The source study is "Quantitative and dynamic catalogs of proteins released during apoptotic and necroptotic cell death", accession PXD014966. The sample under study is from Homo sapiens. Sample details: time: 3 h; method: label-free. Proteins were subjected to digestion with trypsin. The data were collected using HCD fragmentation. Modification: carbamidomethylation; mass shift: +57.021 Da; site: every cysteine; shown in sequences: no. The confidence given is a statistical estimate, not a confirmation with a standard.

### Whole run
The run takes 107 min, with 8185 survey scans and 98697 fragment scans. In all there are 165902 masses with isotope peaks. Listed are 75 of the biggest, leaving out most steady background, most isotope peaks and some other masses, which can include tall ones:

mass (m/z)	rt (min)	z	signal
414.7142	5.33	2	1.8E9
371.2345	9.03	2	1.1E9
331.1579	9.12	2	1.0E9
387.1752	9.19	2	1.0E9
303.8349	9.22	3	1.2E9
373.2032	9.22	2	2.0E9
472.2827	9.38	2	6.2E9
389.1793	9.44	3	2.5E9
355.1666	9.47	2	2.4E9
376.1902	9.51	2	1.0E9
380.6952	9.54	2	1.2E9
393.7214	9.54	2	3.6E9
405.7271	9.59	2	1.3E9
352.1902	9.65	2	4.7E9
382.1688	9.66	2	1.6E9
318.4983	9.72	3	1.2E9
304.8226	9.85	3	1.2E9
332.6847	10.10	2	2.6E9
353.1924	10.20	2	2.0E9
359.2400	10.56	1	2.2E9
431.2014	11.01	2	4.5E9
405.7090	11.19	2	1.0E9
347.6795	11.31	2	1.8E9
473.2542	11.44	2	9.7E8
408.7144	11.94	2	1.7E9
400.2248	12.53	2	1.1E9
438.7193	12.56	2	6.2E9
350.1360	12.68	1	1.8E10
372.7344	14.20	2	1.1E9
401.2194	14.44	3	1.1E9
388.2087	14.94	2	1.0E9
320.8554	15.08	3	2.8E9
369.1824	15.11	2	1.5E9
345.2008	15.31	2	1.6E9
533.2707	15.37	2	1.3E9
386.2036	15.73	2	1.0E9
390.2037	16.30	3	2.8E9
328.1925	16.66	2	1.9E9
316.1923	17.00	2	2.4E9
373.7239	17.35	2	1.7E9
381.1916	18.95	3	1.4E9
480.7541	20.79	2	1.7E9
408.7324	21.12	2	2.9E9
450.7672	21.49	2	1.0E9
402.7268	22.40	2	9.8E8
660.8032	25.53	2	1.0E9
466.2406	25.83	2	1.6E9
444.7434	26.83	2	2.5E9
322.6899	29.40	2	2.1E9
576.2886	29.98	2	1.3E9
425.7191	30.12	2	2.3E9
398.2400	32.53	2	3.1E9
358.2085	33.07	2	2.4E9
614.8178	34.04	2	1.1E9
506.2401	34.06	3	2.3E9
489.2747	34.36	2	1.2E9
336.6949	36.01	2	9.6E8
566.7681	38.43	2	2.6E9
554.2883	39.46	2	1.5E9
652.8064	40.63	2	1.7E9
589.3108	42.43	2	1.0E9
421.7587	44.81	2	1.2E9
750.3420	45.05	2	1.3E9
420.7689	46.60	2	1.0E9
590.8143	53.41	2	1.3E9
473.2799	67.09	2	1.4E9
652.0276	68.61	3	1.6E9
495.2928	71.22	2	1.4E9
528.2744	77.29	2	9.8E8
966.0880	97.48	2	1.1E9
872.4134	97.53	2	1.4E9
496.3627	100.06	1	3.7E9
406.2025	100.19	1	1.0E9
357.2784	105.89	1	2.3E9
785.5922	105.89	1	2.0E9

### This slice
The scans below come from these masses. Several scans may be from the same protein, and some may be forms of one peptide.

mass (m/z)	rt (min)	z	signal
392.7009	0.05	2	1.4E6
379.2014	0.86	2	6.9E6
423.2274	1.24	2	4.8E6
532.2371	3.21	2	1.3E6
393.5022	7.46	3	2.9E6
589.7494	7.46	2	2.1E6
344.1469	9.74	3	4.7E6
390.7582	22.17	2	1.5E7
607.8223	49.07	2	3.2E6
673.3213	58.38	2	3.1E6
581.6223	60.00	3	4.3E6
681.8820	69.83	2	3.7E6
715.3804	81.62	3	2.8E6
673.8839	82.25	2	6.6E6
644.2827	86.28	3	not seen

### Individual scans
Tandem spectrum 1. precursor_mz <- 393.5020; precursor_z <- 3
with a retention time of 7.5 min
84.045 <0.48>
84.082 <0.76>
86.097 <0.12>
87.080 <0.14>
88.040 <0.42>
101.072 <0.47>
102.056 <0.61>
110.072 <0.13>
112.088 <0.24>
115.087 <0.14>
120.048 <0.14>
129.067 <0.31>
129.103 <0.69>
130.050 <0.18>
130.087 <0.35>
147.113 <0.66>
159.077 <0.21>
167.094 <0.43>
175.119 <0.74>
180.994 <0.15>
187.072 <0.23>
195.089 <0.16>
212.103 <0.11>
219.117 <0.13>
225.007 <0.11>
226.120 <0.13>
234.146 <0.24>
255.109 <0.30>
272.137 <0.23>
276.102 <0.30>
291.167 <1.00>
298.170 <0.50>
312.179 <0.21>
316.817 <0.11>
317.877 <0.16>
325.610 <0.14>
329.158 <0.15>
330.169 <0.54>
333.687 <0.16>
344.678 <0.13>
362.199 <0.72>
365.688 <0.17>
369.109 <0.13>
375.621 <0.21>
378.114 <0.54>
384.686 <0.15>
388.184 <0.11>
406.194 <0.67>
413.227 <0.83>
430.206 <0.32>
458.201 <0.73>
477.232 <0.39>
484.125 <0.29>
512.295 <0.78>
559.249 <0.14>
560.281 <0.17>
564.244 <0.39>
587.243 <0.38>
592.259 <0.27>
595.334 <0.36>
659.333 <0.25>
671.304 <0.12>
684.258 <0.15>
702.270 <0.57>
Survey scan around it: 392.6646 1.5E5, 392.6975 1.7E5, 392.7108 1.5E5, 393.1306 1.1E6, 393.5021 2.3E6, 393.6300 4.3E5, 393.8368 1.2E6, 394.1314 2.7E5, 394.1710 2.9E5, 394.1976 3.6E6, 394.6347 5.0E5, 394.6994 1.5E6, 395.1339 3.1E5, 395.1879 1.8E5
Assignments: 84.05 imm. E-18, 84.08 imm. K-17, 88.04 a1, 102.06 imm. E, 112.09 imm. R-17, 129.10 y1-18, 130.09 y1-17, 147.11 y1, 195.09 y4-17^2, 234.15 y2, 255.11 b2-17, 272.14 b2, 291.17 y3, 329.16 b3, 388.18 y4-18, 406.19 y4, 430.21 a4, 458.20 b4, 477.23 y5, 559.25 a5, 587.24 b5, 592.26 y6, 684.26 b6-18, 702.27 b6
Potential peptides:
- DRGEEDADGSK - 0.99
Source protein: Eukaryotic translation initiation factor 4 gamma 1 (EIF4G1, Q04637)
Looks chimeric with: GAM[Oxidation]VTHR/2 at m/z 394.20, with 129.07 b2, 175.12 y1, 276.10 b3, 312.18 y2, 413.23 y3, 512.30 y4, 659.33 y5

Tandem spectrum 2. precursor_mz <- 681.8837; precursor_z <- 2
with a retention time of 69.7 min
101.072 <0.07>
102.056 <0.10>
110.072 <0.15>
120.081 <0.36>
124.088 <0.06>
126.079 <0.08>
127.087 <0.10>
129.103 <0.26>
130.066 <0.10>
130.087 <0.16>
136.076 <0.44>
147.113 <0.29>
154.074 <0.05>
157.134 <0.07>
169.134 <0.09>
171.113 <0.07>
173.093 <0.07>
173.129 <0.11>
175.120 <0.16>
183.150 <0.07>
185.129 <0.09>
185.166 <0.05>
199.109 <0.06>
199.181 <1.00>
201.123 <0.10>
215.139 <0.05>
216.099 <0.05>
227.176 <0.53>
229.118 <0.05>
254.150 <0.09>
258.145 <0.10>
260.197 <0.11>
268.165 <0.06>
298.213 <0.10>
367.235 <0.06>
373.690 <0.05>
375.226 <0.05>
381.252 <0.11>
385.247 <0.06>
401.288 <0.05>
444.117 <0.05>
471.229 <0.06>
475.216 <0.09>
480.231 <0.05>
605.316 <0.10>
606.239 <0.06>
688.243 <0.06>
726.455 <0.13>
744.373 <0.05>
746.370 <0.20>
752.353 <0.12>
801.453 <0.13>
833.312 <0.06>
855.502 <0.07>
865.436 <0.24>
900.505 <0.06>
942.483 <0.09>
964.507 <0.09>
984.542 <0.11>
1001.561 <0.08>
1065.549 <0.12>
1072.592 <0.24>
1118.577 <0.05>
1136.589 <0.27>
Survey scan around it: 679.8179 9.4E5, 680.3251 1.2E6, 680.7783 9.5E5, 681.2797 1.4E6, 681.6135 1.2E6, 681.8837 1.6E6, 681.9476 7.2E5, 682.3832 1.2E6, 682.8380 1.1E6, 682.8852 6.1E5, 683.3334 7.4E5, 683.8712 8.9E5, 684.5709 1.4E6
Assignments: 102.06 imm. E, 129.10 y1-18, 130.09 y1-17, 147.11 y1, 157.13 int IA-28, 173.09 int AT, 173.13 int TV-28, 185.13 int IA, 199.18 a2, 201.12 int TV, 227.18 b2, 229.12 int DI, 260.20 y2, 298.21 b3, 375.23 y3, 381.25 b4-18, 385.25 int IATV, 605.32 y5, 752.35 y6, 865.44 y7, 900.51 y8-64, 964.51 y8, 1065.55 y9, 1072.59 y10-64, 1118.58 y10-18, 1136.59 y10
Potential peptides:
- IIATVLM[Oxidation]TEDIK - 0.99
Source protein: Eukaryotic translation initiation factor 4 gamma 1 (EIF4G1, Q04637)

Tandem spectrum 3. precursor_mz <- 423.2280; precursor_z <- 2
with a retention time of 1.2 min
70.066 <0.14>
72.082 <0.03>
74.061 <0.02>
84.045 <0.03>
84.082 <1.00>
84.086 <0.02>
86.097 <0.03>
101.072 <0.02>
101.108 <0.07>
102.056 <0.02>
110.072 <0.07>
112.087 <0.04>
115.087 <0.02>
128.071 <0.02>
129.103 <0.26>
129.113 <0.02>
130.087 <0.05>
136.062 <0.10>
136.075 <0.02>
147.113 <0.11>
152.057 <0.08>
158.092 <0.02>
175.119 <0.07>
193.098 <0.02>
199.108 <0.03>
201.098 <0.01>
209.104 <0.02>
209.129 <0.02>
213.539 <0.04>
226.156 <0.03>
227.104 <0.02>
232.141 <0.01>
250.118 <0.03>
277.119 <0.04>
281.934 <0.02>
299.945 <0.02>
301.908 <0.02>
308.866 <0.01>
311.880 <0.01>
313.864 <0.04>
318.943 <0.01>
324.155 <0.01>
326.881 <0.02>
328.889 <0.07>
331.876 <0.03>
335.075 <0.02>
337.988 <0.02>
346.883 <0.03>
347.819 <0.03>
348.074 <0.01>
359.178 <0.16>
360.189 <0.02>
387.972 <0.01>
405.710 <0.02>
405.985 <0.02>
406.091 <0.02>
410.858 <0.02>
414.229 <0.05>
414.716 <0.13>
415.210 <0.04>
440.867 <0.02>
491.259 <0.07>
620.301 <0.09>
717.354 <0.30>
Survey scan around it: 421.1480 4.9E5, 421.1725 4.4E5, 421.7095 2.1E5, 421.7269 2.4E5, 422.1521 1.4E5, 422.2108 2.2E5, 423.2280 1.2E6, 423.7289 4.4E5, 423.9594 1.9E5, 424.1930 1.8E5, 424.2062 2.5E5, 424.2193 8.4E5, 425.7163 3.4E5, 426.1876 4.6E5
Assignments: 70.07 imm. P, 74.06 imm. T, 84.05 imm. E-18, 84.08 imm. K-17, 101.11 a1, 102.06 imm. E, 112.09 imm. R-17, 129.11 imm. R, 158.09 y1-17, 175.12 y1, 209.13 b2-17, 226.16 b2, 359.18 y6^2, 360.19 y3-17, 414.72 prec-17^2, 491.26 y4, 620.30 y5, 717.35 y6
Potential peptides:
- KPENTTR - 0.90
Source protein: CKLF-like MARVEL transmembrane domain-containing protein 6 (CMTM6, Q9NX76)

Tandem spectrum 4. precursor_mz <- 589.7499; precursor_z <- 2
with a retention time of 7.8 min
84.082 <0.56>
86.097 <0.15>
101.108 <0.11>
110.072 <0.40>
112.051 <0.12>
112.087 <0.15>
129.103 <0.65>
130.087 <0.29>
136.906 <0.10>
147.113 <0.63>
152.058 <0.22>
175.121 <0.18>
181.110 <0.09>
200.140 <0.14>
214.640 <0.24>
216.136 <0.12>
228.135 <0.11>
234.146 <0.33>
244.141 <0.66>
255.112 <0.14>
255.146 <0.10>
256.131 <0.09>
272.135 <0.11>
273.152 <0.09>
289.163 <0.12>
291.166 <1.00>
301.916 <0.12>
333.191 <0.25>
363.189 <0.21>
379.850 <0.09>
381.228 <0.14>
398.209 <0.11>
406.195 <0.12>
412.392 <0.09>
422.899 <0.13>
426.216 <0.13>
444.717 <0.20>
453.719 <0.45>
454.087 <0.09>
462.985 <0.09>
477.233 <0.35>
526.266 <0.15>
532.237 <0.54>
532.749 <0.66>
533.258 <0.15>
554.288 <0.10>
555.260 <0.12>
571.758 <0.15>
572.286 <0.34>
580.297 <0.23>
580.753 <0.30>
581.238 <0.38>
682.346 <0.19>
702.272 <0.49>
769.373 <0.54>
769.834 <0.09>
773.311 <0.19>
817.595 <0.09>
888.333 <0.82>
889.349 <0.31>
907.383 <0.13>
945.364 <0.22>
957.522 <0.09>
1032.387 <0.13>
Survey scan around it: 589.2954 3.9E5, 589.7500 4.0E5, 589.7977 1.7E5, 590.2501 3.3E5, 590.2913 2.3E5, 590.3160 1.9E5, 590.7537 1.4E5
The same neutral mass as scan 1, in a different charge state and at about the same time. Shared peaks include scan 1's b2, b6, y1, y2, y3, y4 and y5.
Assignments: 84.08 imm. K-17, 101.11 imm. K, 112.09 imm. R-17, 129.10 y1-18, 130.09 y1-17, 147.11 y1, 216.14 y2-18, 234.15 y2, 244.14 a2, 255.11 b2-17, 272.14 b2, 291.17 y3, 406.20 y4, 477.23 y5, 532.24 y10^2, 580.75 prec-18^2, 581.24 prec-17^2, 702.27 b6, 773.31 b7, 888.33 b8, 889.35 y9-18, 945.36 b9, 1032.39 b10
Potential peptides:
- DRGEEDADGSK - 0.99
Source protein: Eukaryotic translation initiation factor 4 gamma 1 (EIF4G1, Q04637)

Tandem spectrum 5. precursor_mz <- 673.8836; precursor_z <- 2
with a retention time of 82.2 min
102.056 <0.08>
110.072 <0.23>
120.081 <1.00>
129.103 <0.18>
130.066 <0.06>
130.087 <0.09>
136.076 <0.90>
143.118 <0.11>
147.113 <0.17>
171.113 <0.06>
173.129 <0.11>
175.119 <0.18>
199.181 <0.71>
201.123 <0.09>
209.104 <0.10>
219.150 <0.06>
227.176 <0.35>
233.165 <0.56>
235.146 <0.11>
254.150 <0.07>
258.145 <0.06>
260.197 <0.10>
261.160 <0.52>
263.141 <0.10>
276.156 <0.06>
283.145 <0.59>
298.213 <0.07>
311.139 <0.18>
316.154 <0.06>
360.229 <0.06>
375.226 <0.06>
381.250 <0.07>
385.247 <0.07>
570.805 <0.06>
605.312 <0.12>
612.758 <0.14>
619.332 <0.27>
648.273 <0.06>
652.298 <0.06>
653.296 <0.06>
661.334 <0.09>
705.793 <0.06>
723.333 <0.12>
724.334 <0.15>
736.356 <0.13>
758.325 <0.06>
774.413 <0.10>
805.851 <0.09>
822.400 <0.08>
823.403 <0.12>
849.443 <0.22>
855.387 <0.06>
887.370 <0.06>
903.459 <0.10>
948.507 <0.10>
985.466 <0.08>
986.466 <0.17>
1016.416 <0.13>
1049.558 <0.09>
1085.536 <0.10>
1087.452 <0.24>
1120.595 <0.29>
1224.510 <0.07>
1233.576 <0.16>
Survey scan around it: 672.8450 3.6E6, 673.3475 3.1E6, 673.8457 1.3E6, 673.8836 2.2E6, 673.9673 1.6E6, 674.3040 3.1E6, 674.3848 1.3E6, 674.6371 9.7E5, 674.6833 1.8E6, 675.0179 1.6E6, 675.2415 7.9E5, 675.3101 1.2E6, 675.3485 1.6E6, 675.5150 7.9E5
Against scan 2, this peptide measures about 16.00 Da lighter. Shared peaks include that scan's b2, b3, y1, y2, y3 and y5. Moved by the same mass: that scan's y6 to 736.36, y7 to 849.44, y8 to 948.51, y9 to 1049.56, y10 to 1120.60.
Assignments: 102.06 imm. E, 129.10 y1-18, 130.09 y1-17, 147.11 y1, 199.18 a2, 227.18 b2, 260.20 y2, 298.21 b3, 375.23 y3, 381.25 b4-18, 385.25 int IATV, 605.31 y5, 736.36 y6, 849.44 y7, 948.51 y8, 1049.56 y9, 1120.60 y10
Potential peptides:
- IIATVLMTEDIK - 0.99
Source protein: Eukaryotic translation initiation factor 4 gamma 1 (EIF4G1, Q04637)
Looks chimeric with: FLVYVANFDEK/2 at m/z 672.85, with 261.16 b2, 276.16 y2, 360.23 b3, 652.30 y5, 723.33 y6, 822.40 y7, 985.47 y8

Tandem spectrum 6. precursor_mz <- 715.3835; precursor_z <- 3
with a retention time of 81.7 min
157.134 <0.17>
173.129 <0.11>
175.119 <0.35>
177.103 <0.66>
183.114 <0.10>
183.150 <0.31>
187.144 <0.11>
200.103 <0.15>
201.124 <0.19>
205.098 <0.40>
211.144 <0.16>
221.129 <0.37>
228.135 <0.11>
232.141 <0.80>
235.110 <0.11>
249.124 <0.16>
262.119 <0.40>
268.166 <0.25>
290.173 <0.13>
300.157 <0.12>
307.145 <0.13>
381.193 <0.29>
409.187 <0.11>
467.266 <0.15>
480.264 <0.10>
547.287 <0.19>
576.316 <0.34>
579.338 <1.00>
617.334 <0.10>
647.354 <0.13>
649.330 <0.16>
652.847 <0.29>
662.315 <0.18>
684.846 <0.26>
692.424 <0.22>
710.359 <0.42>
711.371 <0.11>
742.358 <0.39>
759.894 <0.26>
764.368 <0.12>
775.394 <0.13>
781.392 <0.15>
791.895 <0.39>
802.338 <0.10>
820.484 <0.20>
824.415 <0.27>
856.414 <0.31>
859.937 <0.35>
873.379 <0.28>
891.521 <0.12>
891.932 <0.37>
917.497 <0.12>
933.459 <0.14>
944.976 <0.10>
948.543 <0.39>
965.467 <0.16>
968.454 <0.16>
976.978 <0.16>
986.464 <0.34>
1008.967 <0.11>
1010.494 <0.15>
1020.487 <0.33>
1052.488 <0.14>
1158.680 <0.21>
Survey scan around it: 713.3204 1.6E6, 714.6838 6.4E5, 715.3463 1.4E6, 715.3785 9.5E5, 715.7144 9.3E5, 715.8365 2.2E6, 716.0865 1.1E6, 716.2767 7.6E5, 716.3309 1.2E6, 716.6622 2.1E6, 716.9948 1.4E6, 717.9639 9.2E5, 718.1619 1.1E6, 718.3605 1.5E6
Assignments: 175.12 y1, 268.17 int PLG, 290.17 y5^2, 467.27 int PLGAQ, 579.34 y5, 692.42 y6, 802.34 b8, 820.48 y7, 873.38 b9, 891.52 y8, 948.54 y9, 968.45 b10-18, 986.46 b10, 1158.68 y11
Potential peptides:
- APTCSLDGALPLGAQIPAVHR - 0.90
Source protein: FH1/FH2 domain-containing protein 1 (FHOD1, Q9Y613)

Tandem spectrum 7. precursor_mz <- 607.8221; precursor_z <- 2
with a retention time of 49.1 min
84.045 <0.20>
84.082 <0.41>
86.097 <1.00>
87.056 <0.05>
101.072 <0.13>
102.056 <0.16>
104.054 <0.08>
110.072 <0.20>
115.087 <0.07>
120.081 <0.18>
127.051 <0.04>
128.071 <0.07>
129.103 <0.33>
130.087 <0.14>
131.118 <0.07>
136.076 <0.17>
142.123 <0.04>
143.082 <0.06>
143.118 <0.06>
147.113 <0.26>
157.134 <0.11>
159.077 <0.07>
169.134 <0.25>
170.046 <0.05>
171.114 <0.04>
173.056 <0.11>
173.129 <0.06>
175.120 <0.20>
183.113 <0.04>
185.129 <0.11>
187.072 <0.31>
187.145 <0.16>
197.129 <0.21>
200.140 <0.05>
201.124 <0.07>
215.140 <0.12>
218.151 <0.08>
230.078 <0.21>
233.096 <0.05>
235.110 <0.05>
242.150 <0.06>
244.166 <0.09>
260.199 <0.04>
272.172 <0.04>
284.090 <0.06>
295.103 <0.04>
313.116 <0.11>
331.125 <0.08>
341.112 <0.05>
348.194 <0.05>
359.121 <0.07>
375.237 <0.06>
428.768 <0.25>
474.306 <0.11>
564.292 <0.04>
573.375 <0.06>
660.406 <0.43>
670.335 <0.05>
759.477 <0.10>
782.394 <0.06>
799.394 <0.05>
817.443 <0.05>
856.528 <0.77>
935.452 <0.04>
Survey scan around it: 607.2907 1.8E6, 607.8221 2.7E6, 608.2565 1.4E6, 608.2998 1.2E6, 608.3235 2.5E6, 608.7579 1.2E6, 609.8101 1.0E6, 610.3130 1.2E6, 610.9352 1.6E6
Assignments: 84.05 imm. E-18, 102.06 imm. E, 173.06 b2, 175.12 y1, 230.08 b3, 331.13 a4, 341.11 b4-18, 359.12 b4, 375.24 y3, 428.77 y8^2, 474.31 y4, 573.38 y5, 660.41 y6, 759.48 y7, 856.53 y8
Potential peptides:
- GDGEPVSVVTVR - 0.99
Source protein: FH1/FH2 domain-containing protein 1 (FHOD1, Q9Y613)

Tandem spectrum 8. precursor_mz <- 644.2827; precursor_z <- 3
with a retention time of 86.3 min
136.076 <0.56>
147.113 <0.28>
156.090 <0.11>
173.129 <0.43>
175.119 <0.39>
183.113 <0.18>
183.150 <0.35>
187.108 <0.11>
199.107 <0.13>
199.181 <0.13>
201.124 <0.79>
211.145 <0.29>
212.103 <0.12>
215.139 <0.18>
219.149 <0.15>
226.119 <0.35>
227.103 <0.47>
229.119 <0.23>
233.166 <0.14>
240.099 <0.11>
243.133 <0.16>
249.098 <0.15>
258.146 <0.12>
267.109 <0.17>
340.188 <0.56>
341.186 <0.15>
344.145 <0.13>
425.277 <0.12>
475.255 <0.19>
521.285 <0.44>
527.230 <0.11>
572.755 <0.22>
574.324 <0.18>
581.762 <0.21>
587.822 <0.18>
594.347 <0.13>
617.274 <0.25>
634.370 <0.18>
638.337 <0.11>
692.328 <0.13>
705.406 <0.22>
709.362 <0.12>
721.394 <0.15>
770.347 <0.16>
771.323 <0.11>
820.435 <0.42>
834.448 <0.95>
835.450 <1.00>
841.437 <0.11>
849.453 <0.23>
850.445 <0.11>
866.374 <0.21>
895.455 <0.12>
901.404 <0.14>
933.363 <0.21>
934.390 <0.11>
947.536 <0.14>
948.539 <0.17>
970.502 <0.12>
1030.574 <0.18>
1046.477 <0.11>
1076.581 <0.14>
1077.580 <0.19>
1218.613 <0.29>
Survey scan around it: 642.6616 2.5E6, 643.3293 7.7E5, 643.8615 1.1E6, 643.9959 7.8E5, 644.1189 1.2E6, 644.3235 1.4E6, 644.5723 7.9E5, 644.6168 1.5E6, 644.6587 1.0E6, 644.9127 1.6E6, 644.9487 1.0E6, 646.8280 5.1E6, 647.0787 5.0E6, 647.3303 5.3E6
Assignments: 147.11 y1, 258.15 y2-17, 475.26 y4, 574.32 y5, 721.39 y6, 849.45 y8, 901.40 y16^2
Potential peptides:
- EFLPEGQDIGAFVAEQK plus an iron(III) ion in place of three protons (+52.911 Da), site not determined - 0.40
Source protein: Eukaryotic translation initiation factor 4 gamma 1 (EIF4G1, Q04637), if the peptide is right

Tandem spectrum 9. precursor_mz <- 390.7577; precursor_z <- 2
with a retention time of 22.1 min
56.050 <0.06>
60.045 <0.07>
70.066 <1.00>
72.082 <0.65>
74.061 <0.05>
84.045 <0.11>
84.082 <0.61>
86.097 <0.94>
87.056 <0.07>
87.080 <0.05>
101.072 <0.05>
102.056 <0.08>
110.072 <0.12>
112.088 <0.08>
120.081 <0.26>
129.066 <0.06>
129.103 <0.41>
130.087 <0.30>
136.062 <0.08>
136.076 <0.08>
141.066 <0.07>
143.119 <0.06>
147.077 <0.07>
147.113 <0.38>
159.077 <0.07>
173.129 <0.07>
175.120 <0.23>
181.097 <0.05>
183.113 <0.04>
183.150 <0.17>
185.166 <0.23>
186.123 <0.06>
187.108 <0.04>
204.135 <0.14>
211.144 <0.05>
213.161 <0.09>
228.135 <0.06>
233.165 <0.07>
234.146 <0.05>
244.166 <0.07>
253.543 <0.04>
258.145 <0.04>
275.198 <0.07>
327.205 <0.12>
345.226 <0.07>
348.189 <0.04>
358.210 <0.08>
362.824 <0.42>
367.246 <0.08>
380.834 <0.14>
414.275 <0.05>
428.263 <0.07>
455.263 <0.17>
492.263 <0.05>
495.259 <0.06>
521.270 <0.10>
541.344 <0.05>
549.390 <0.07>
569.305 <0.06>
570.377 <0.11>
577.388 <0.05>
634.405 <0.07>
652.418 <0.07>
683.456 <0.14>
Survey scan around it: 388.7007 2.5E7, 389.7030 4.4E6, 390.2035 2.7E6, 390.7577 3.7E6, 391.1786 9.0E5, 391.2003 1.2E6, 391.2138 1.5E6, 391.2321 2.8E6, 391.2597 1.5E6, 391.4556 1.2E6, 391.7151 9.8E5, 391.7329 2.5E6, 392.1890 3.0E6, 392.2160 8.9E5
Assignments: 70.07 imm. P, 84.08 imm. K-17, 86.10 imm. L/I, 112.09 imm. R-17, 129.10 y1-18, 130.09 y1-17, 147.11 y1, 183.15 a2, 186.12 y2-18, 187.11 y2-17, 204.14 y2, 211.14 b2, 367.25 b3, 414.28 y4, 549.39 a5, 570.38 y5, 577.39 b5, 634.41 b6, 683.46 y6
Potential peptides:
- PLRPLGK - 0.95
Source protein: Eukaryotic translation initiation factor 4 gamma 1 (EIF4G1, Q04637)

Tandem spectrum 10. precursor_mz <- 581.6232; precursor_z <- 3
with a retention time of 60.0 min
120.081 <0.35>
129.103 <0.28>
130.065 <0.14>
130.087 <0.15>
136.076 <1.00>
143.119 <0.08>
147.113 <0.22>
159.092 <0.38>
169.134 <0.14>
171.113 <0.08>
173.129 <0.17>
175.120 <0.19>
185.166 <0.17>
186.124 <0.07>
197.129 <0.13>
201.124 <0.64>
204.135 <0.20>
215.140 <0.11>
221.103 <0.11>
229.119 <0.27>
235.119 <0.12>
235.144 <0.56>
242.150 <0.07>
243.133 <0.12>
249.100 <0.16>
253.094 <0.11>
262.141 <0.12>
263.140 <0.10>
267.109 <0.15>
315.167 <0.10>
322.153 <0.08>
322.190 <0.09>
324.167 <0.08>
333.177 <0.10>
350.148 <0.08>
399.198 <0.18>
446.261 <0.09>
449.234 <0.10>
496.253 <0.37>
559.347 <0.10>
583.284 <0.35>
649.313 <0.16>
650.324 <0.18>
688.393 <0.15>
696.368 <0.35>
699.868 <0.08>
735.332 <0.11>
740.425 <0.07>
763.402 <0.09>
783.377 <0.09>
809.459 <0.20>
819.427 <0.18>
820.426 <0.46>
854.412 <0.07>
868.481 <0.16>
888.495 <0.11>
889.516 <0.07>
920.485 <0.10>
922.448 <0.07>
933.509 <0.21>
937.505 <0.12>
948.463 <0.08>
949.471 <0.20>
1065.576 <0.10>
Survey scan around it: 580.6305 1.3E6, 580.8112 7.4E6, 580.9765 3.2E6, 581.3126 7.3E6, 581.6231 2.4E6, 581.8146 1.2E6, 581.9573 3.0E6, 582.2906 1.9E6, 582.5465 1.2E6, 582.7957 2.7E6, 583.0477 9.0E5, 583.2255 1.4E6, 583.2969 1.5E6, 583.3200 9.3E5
Assignments: 129.10 y1-18, 130.09 y1-17, 136.08 imm. Y, 147.11 y1, 159.09 imm. W, 235.14 a2, 262.14 y2, 263.14 b2, 322.15 int SPH, 350.15 int PHD, 399.20 y3, 496.25 y4, 583.28 y5, 696.37 y6, 809.46 y7, 920.49 y8-17, 937.51 y8, 1065.58 y10
Potential peptides:
- VYWDNGAQIISPHDK - 0.99
Source protein: Phosphopentomutase (PGM2, Q96G03)

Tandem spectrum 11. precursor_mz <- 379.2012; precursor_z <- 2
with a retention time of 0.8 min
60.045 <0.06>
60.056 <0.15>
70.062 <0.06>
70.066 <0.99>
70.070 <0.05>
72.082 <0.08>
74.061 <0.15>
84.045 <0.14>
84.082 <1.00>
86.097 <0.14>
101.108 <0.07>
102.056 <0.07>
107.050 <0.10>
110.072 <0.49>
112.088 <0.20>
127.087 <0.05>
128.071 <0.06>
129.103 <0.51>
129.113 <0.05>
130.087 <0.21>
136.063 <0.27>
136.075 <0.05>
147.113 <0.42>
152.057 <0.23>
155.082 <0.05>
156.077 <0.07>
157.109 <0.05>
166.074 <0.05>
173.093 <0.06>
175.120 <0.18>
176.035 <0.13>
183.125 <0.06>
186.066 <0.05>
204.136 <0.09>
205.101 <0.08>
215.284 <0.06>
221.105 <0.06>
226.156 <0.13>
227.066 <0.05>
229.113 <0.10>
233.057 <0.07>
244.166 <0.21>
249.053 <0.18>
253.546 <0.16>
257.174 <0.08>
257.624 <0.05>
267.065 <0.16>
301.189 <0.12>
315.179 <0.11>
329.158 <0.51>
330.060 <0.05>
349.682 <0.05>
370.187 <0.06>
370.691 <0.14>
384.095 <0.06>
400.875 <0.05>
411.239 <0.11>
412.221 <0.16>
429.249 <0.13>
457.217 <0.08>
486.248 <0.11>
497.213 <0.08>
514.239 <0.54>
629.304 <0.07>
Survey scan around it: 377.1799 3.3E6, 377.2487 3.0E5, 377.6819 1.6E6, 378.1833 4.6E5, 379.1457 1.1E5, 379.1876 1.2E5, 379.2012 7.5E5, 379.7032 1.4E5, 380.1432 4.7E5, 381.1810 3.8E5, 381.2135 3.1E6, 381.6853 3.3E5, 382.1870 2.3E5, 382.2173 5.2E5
Assignments: 70.07 imm. P, 84.05 imm. Q-17, 84.08 imm. K-17, 101.11 imm. K, 112.09 imm. R-17, 129.10 y1-18, 129.11 a1, 130.09 y1-17, 147.11 y1, 226.16 y2-18, 229.11 b4^2, 244.17 y2, 257.62 b5^2, 301.19 y3, 329.16 b3, 370.69 prec-17^2, 411.24 y4-18, 412.22 y4-17, 429.25 y4, 457.22 b4, 486.25 a5, 497.21 b5-17, 514.24 b5
Potential peptides:
- RGDQGPK - 0.95
Source protein: Eukaryotic translation initiation factor 4 gamma 1 (EIF4G1, Q04637)

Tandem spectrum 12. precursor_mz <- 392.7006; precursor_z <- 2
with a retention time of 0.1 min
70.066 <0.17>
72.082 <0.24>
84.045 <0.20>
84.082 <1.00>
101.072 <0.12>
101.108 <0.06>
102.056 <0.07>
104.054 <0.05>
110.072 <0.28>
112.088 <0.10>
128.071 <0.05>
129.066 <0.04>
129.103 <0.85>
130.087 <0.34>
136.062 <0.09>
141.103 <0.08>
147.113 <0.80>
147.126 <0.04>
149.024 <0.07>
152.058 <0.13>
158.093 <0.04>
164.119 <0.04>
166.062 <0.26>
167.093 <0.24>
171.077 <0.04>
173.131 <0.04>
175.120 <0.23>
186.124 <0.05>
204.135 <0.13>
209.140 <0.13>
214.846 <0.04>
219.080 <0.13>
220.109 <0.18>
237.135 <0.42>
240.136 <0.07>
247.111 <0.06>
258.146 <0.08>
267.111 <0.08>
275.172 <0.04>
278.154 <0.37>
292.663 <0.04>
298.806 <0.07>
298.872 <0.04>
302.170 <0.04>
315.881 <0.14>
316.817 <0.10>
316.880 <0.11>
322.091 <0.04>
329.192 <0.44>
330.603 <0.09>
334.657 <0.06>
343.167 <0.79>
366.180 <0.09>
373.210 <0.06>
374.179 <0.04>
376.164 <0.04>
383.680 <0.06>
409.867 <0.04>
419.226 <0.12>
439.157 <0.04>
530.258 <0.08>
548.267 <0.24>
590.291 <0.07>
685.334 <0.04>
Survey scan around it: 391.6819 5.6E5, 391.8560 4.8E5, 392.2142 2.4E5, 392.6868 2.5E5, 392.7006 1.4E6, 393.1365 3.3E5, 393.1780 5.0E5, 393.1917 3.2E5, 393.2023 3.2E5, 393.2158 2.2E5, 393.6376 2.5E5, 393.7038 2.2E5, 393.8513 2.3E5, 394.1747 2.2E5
Assignments: 72.08 imm. V, 84.05 imm. E-18, 84.08 imm. K-17, 101.07 imm. Q, 101.11 imm. K, 102.06 imm. E, 110.07 imm. H, 129.10 y1-18, 130.09 y1-17, 147.11 y1, 209.14 a2, 237.14 b2, 258.15 y2-17, 275.17 y2, 334.66 y6-17^2, 343.17 y6^2, 366.18 b3, 419.23 y4, 530.26 y5-18, 548.27 y5, 685.33 y6
Potential peptides:
- VHEGSQK - 0.99
Source protein: TBC1 domain family member 4 (TBC1D4, O60343)

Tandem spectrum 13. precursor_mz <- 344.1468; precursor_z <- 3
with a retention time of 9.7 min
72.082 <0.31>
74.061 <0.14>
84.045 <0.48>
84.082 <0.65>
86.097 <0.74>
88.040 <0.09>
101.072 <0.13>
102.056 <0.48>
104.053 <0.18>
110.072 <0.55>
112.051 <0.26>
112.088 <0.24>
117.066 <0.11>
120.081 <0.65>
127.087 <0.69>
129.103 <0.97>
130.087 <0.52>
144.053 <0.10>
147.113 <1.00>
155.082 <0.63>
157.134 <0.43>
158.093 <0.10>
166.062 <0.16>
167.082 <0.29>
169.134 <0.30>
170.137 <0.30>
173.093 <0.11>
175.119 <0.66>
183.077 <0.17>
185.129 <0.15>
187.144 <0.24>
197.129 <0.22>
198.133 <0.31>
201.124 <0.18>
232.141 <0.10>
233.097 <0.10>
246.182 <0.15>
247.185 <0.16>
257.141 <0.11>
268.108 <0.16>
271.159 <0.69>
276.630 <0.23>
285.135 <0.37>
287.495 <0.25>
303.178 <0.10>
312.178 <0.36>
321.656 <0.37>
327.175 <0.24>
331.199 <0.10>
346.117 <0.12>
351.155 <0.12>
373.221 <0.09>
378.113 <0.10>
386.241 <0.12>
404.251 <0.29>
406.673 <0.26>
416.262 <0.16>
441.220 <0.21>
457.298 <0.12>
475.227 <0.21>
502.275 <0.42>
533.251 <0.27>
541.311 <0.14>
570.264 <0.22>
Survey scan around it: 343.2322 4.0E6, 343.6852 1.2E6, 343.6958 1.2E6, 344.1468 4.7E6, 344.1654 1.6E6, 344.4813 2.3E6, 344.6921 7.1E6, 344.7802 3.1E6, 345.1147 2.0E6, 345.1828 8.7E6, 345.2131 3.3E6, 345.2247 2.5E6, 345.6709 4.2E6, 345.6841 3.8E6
Assignments: 84.05 imm. E-18, 102.06 a1, 104.05 imm. M, 110.07 imm. H, 112.09 imm. R-17, 158.09 y1-17, 173.09 a2, 175.12 y1, 183.08 b2-18, 276.63 y4-18^2, 312.18 y2, 351.16 y5^2, 406.67 y6-18^2, 441.22 y3, 570.26 y4
Potential peptides:
- EAEMEEHR - 0.99
Source protein: Eukaryotic translation initiation factor 4 gamma 1 (EIF4G1, Q04637)

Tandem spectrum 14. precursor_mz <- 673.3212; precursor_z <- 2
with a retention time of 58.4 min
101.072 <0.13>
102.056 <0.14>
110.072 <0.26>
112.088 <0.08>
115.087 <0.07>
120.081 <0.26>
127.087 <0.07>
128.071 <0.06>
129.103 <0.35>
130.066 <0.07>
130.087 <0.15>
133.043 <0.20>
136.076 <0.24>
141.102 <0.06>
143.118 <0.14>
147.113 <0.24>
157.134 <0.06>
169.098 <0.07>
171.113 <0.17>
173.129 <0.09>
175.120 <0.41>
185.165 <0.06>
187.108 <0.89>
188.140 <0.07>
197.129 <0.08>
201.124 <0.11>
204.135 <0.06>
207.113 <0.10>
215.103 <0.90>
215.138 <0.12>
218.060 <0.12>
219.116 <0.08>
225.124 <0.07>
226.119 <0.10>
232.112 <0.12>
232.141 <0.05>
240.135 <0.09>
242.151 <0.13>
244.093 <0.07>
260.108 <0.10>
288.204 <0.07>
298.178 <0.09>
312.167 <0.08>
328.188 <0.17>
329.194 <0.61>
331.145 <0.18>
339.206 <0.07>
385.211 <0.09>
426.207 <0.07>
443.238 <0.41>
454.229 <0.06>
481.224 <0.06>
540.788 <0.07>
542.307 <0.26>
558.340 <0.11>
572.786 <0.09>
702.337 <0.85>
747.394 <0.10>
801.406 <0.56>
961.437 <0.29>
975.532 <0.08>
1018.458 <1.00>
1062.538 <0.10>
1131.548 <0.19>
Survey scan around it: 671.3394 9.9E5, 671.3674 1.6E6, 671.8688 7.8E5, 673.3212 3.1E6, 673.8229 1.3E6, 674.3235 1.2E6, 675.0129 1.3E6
Assignments: 112.09 imm. R-17, 133.04 imm. C(cam), 143.12 int LG-28, 171.11 int LG, 175.12 y1, 187.11 a2, 215.10 b2, 218.06 int GC, 232.11 int CV-28, 232.14 y2, 260.11 int CV, 312.17 y3-17, 328.19 b3, 329.19 y3, 331.15 int LGC, 385.21 b4, 426.21 y4-17, 443.24 y4, 481.22 y8^2, 542.31 y5, 702.34 y6, 801.41 y7, 961.44 y8, 1018.46 y9, 1131.55 y10
Potential peptides:
- DVLGCVCVNPGR - 0.99
Source protein: DNA polymerase alpha subunit B (POLA2, Q14181)

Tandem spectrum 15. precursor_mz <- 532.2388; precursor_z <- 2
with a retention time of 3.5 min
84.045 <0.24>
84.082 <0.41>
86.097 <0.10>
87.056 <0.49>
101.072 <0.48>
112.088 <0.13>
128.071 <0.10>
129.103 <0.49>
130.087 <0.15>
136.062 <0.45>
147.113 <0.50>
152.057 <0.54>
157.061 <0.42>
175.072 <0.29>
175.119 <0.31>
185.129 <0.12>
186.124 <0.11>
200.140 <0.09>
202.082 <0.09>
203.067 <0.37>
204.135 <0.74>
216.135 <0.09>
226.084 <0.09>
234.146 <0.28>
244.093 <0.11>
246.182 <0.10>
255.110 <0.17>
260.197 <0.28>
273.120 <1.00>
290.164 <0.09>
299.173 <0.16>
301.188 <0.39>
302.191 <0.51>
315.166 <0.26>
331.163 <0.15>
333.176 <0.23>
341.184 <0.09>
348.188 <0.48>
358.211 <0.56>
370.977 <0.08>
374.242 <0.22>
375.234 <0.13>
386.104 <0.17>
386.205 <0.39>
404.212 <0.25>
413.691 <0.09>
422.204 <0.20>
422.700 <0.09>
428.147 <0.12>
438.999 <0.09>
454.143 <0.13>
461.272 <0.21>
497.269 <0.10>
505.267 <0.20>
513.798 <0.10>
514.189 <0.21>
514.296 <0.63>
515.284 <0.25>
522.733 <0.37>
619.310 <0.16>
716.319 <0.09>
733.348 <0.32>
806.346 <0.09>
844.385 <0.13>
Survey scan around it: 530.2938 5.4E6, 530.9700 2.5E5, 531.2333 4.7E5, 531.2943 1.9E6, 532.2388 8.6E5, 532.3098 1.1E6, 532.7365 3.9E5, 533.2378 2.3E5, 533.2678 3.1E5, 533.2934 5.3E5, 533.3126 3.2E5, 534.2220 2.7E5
Assignments: 84.05 imm. E-18, 84.08 imm. K-17, 87.06 imm. N, 101.07 imm. Q, 129.10 y1-18, 130.09 y1-17, 147.11 y1, 175.07 a2, 186.12 y2-18, 203.07 b2, 204.14 y2, 315.17 y3-18, 333.18 y3, 386.21 y4-18, 404.21 y4, 422.20 y8-18^2, 422.70 y8-17^2, 428.15 b4-17, 505.27 y5, 619.31 y6, 716.32 y7-17, 733.35 y7, 844.39 y8-17
Potential peptides:
- SDQNNTAEGK - 0.99
Source protein: THUMP domain-containing protein 1 (THUMPD1, Q9NXG2)

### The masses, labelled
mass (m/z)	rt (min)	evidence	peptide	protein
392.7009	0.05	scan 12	VHEGSQK	TBC1D4
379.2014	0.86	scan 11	RGDQGPK	EIF4G1
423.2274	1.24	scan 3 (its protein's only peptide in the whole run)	KPENTTR	CMTM6 (rests on one peptide)
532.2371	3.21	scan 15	SDQNNTAEGK	THUMPD1
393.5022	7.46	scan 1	DRGEEDADGSK	EIF4G1
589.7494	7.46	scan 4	DRGEEDADGSK	EIF4G1
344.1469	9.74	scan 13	EAEMEEHR	EIF4G1
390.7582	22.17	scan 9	PLRPLGK	EIF4G1
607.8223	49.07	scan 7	GDGEPVSVVTVR	FHOD1
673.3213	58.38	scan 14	DVLGCVCVNPGR	POLA2
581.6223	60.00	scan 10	VYWDNGAQIISPHDK	PGM2
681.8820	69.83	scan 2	IIATVLM[Oxidation]TEDIK	EIF4G1
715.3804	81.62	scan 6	APTCSLDGALPLGAQIPAVHR	FHOD1
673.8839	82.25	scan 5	IIATVLMTEDIK	EIF4G1
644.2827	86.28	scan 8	EFLPEGQDIGAFVAEQK and an iron(III) ion in place of three protons (+52.911 Da), position not fixed by the fragments (only a guess)	EIF4G1, if the peptide is right

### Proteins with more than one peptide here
- Scans 1, 2, 4, 5, 9, 11 and 13: 5 peptides of Eukaryotic translation initiation factor 4 gamma 1 (EIF4G1, Q04637). These scans cover residues 715-726, 746-756, 994-1000, 1008-1015 and 1365-1371 of its 1599 residues. Scan 8 may belong here too.
- Scans 6 and 7: 2 peptides of FH1/FH2 domain-containing protein 1 (FHOD1, Q9Y613). These scans cover residues 8-19 and 40-60 of its 1164 residues.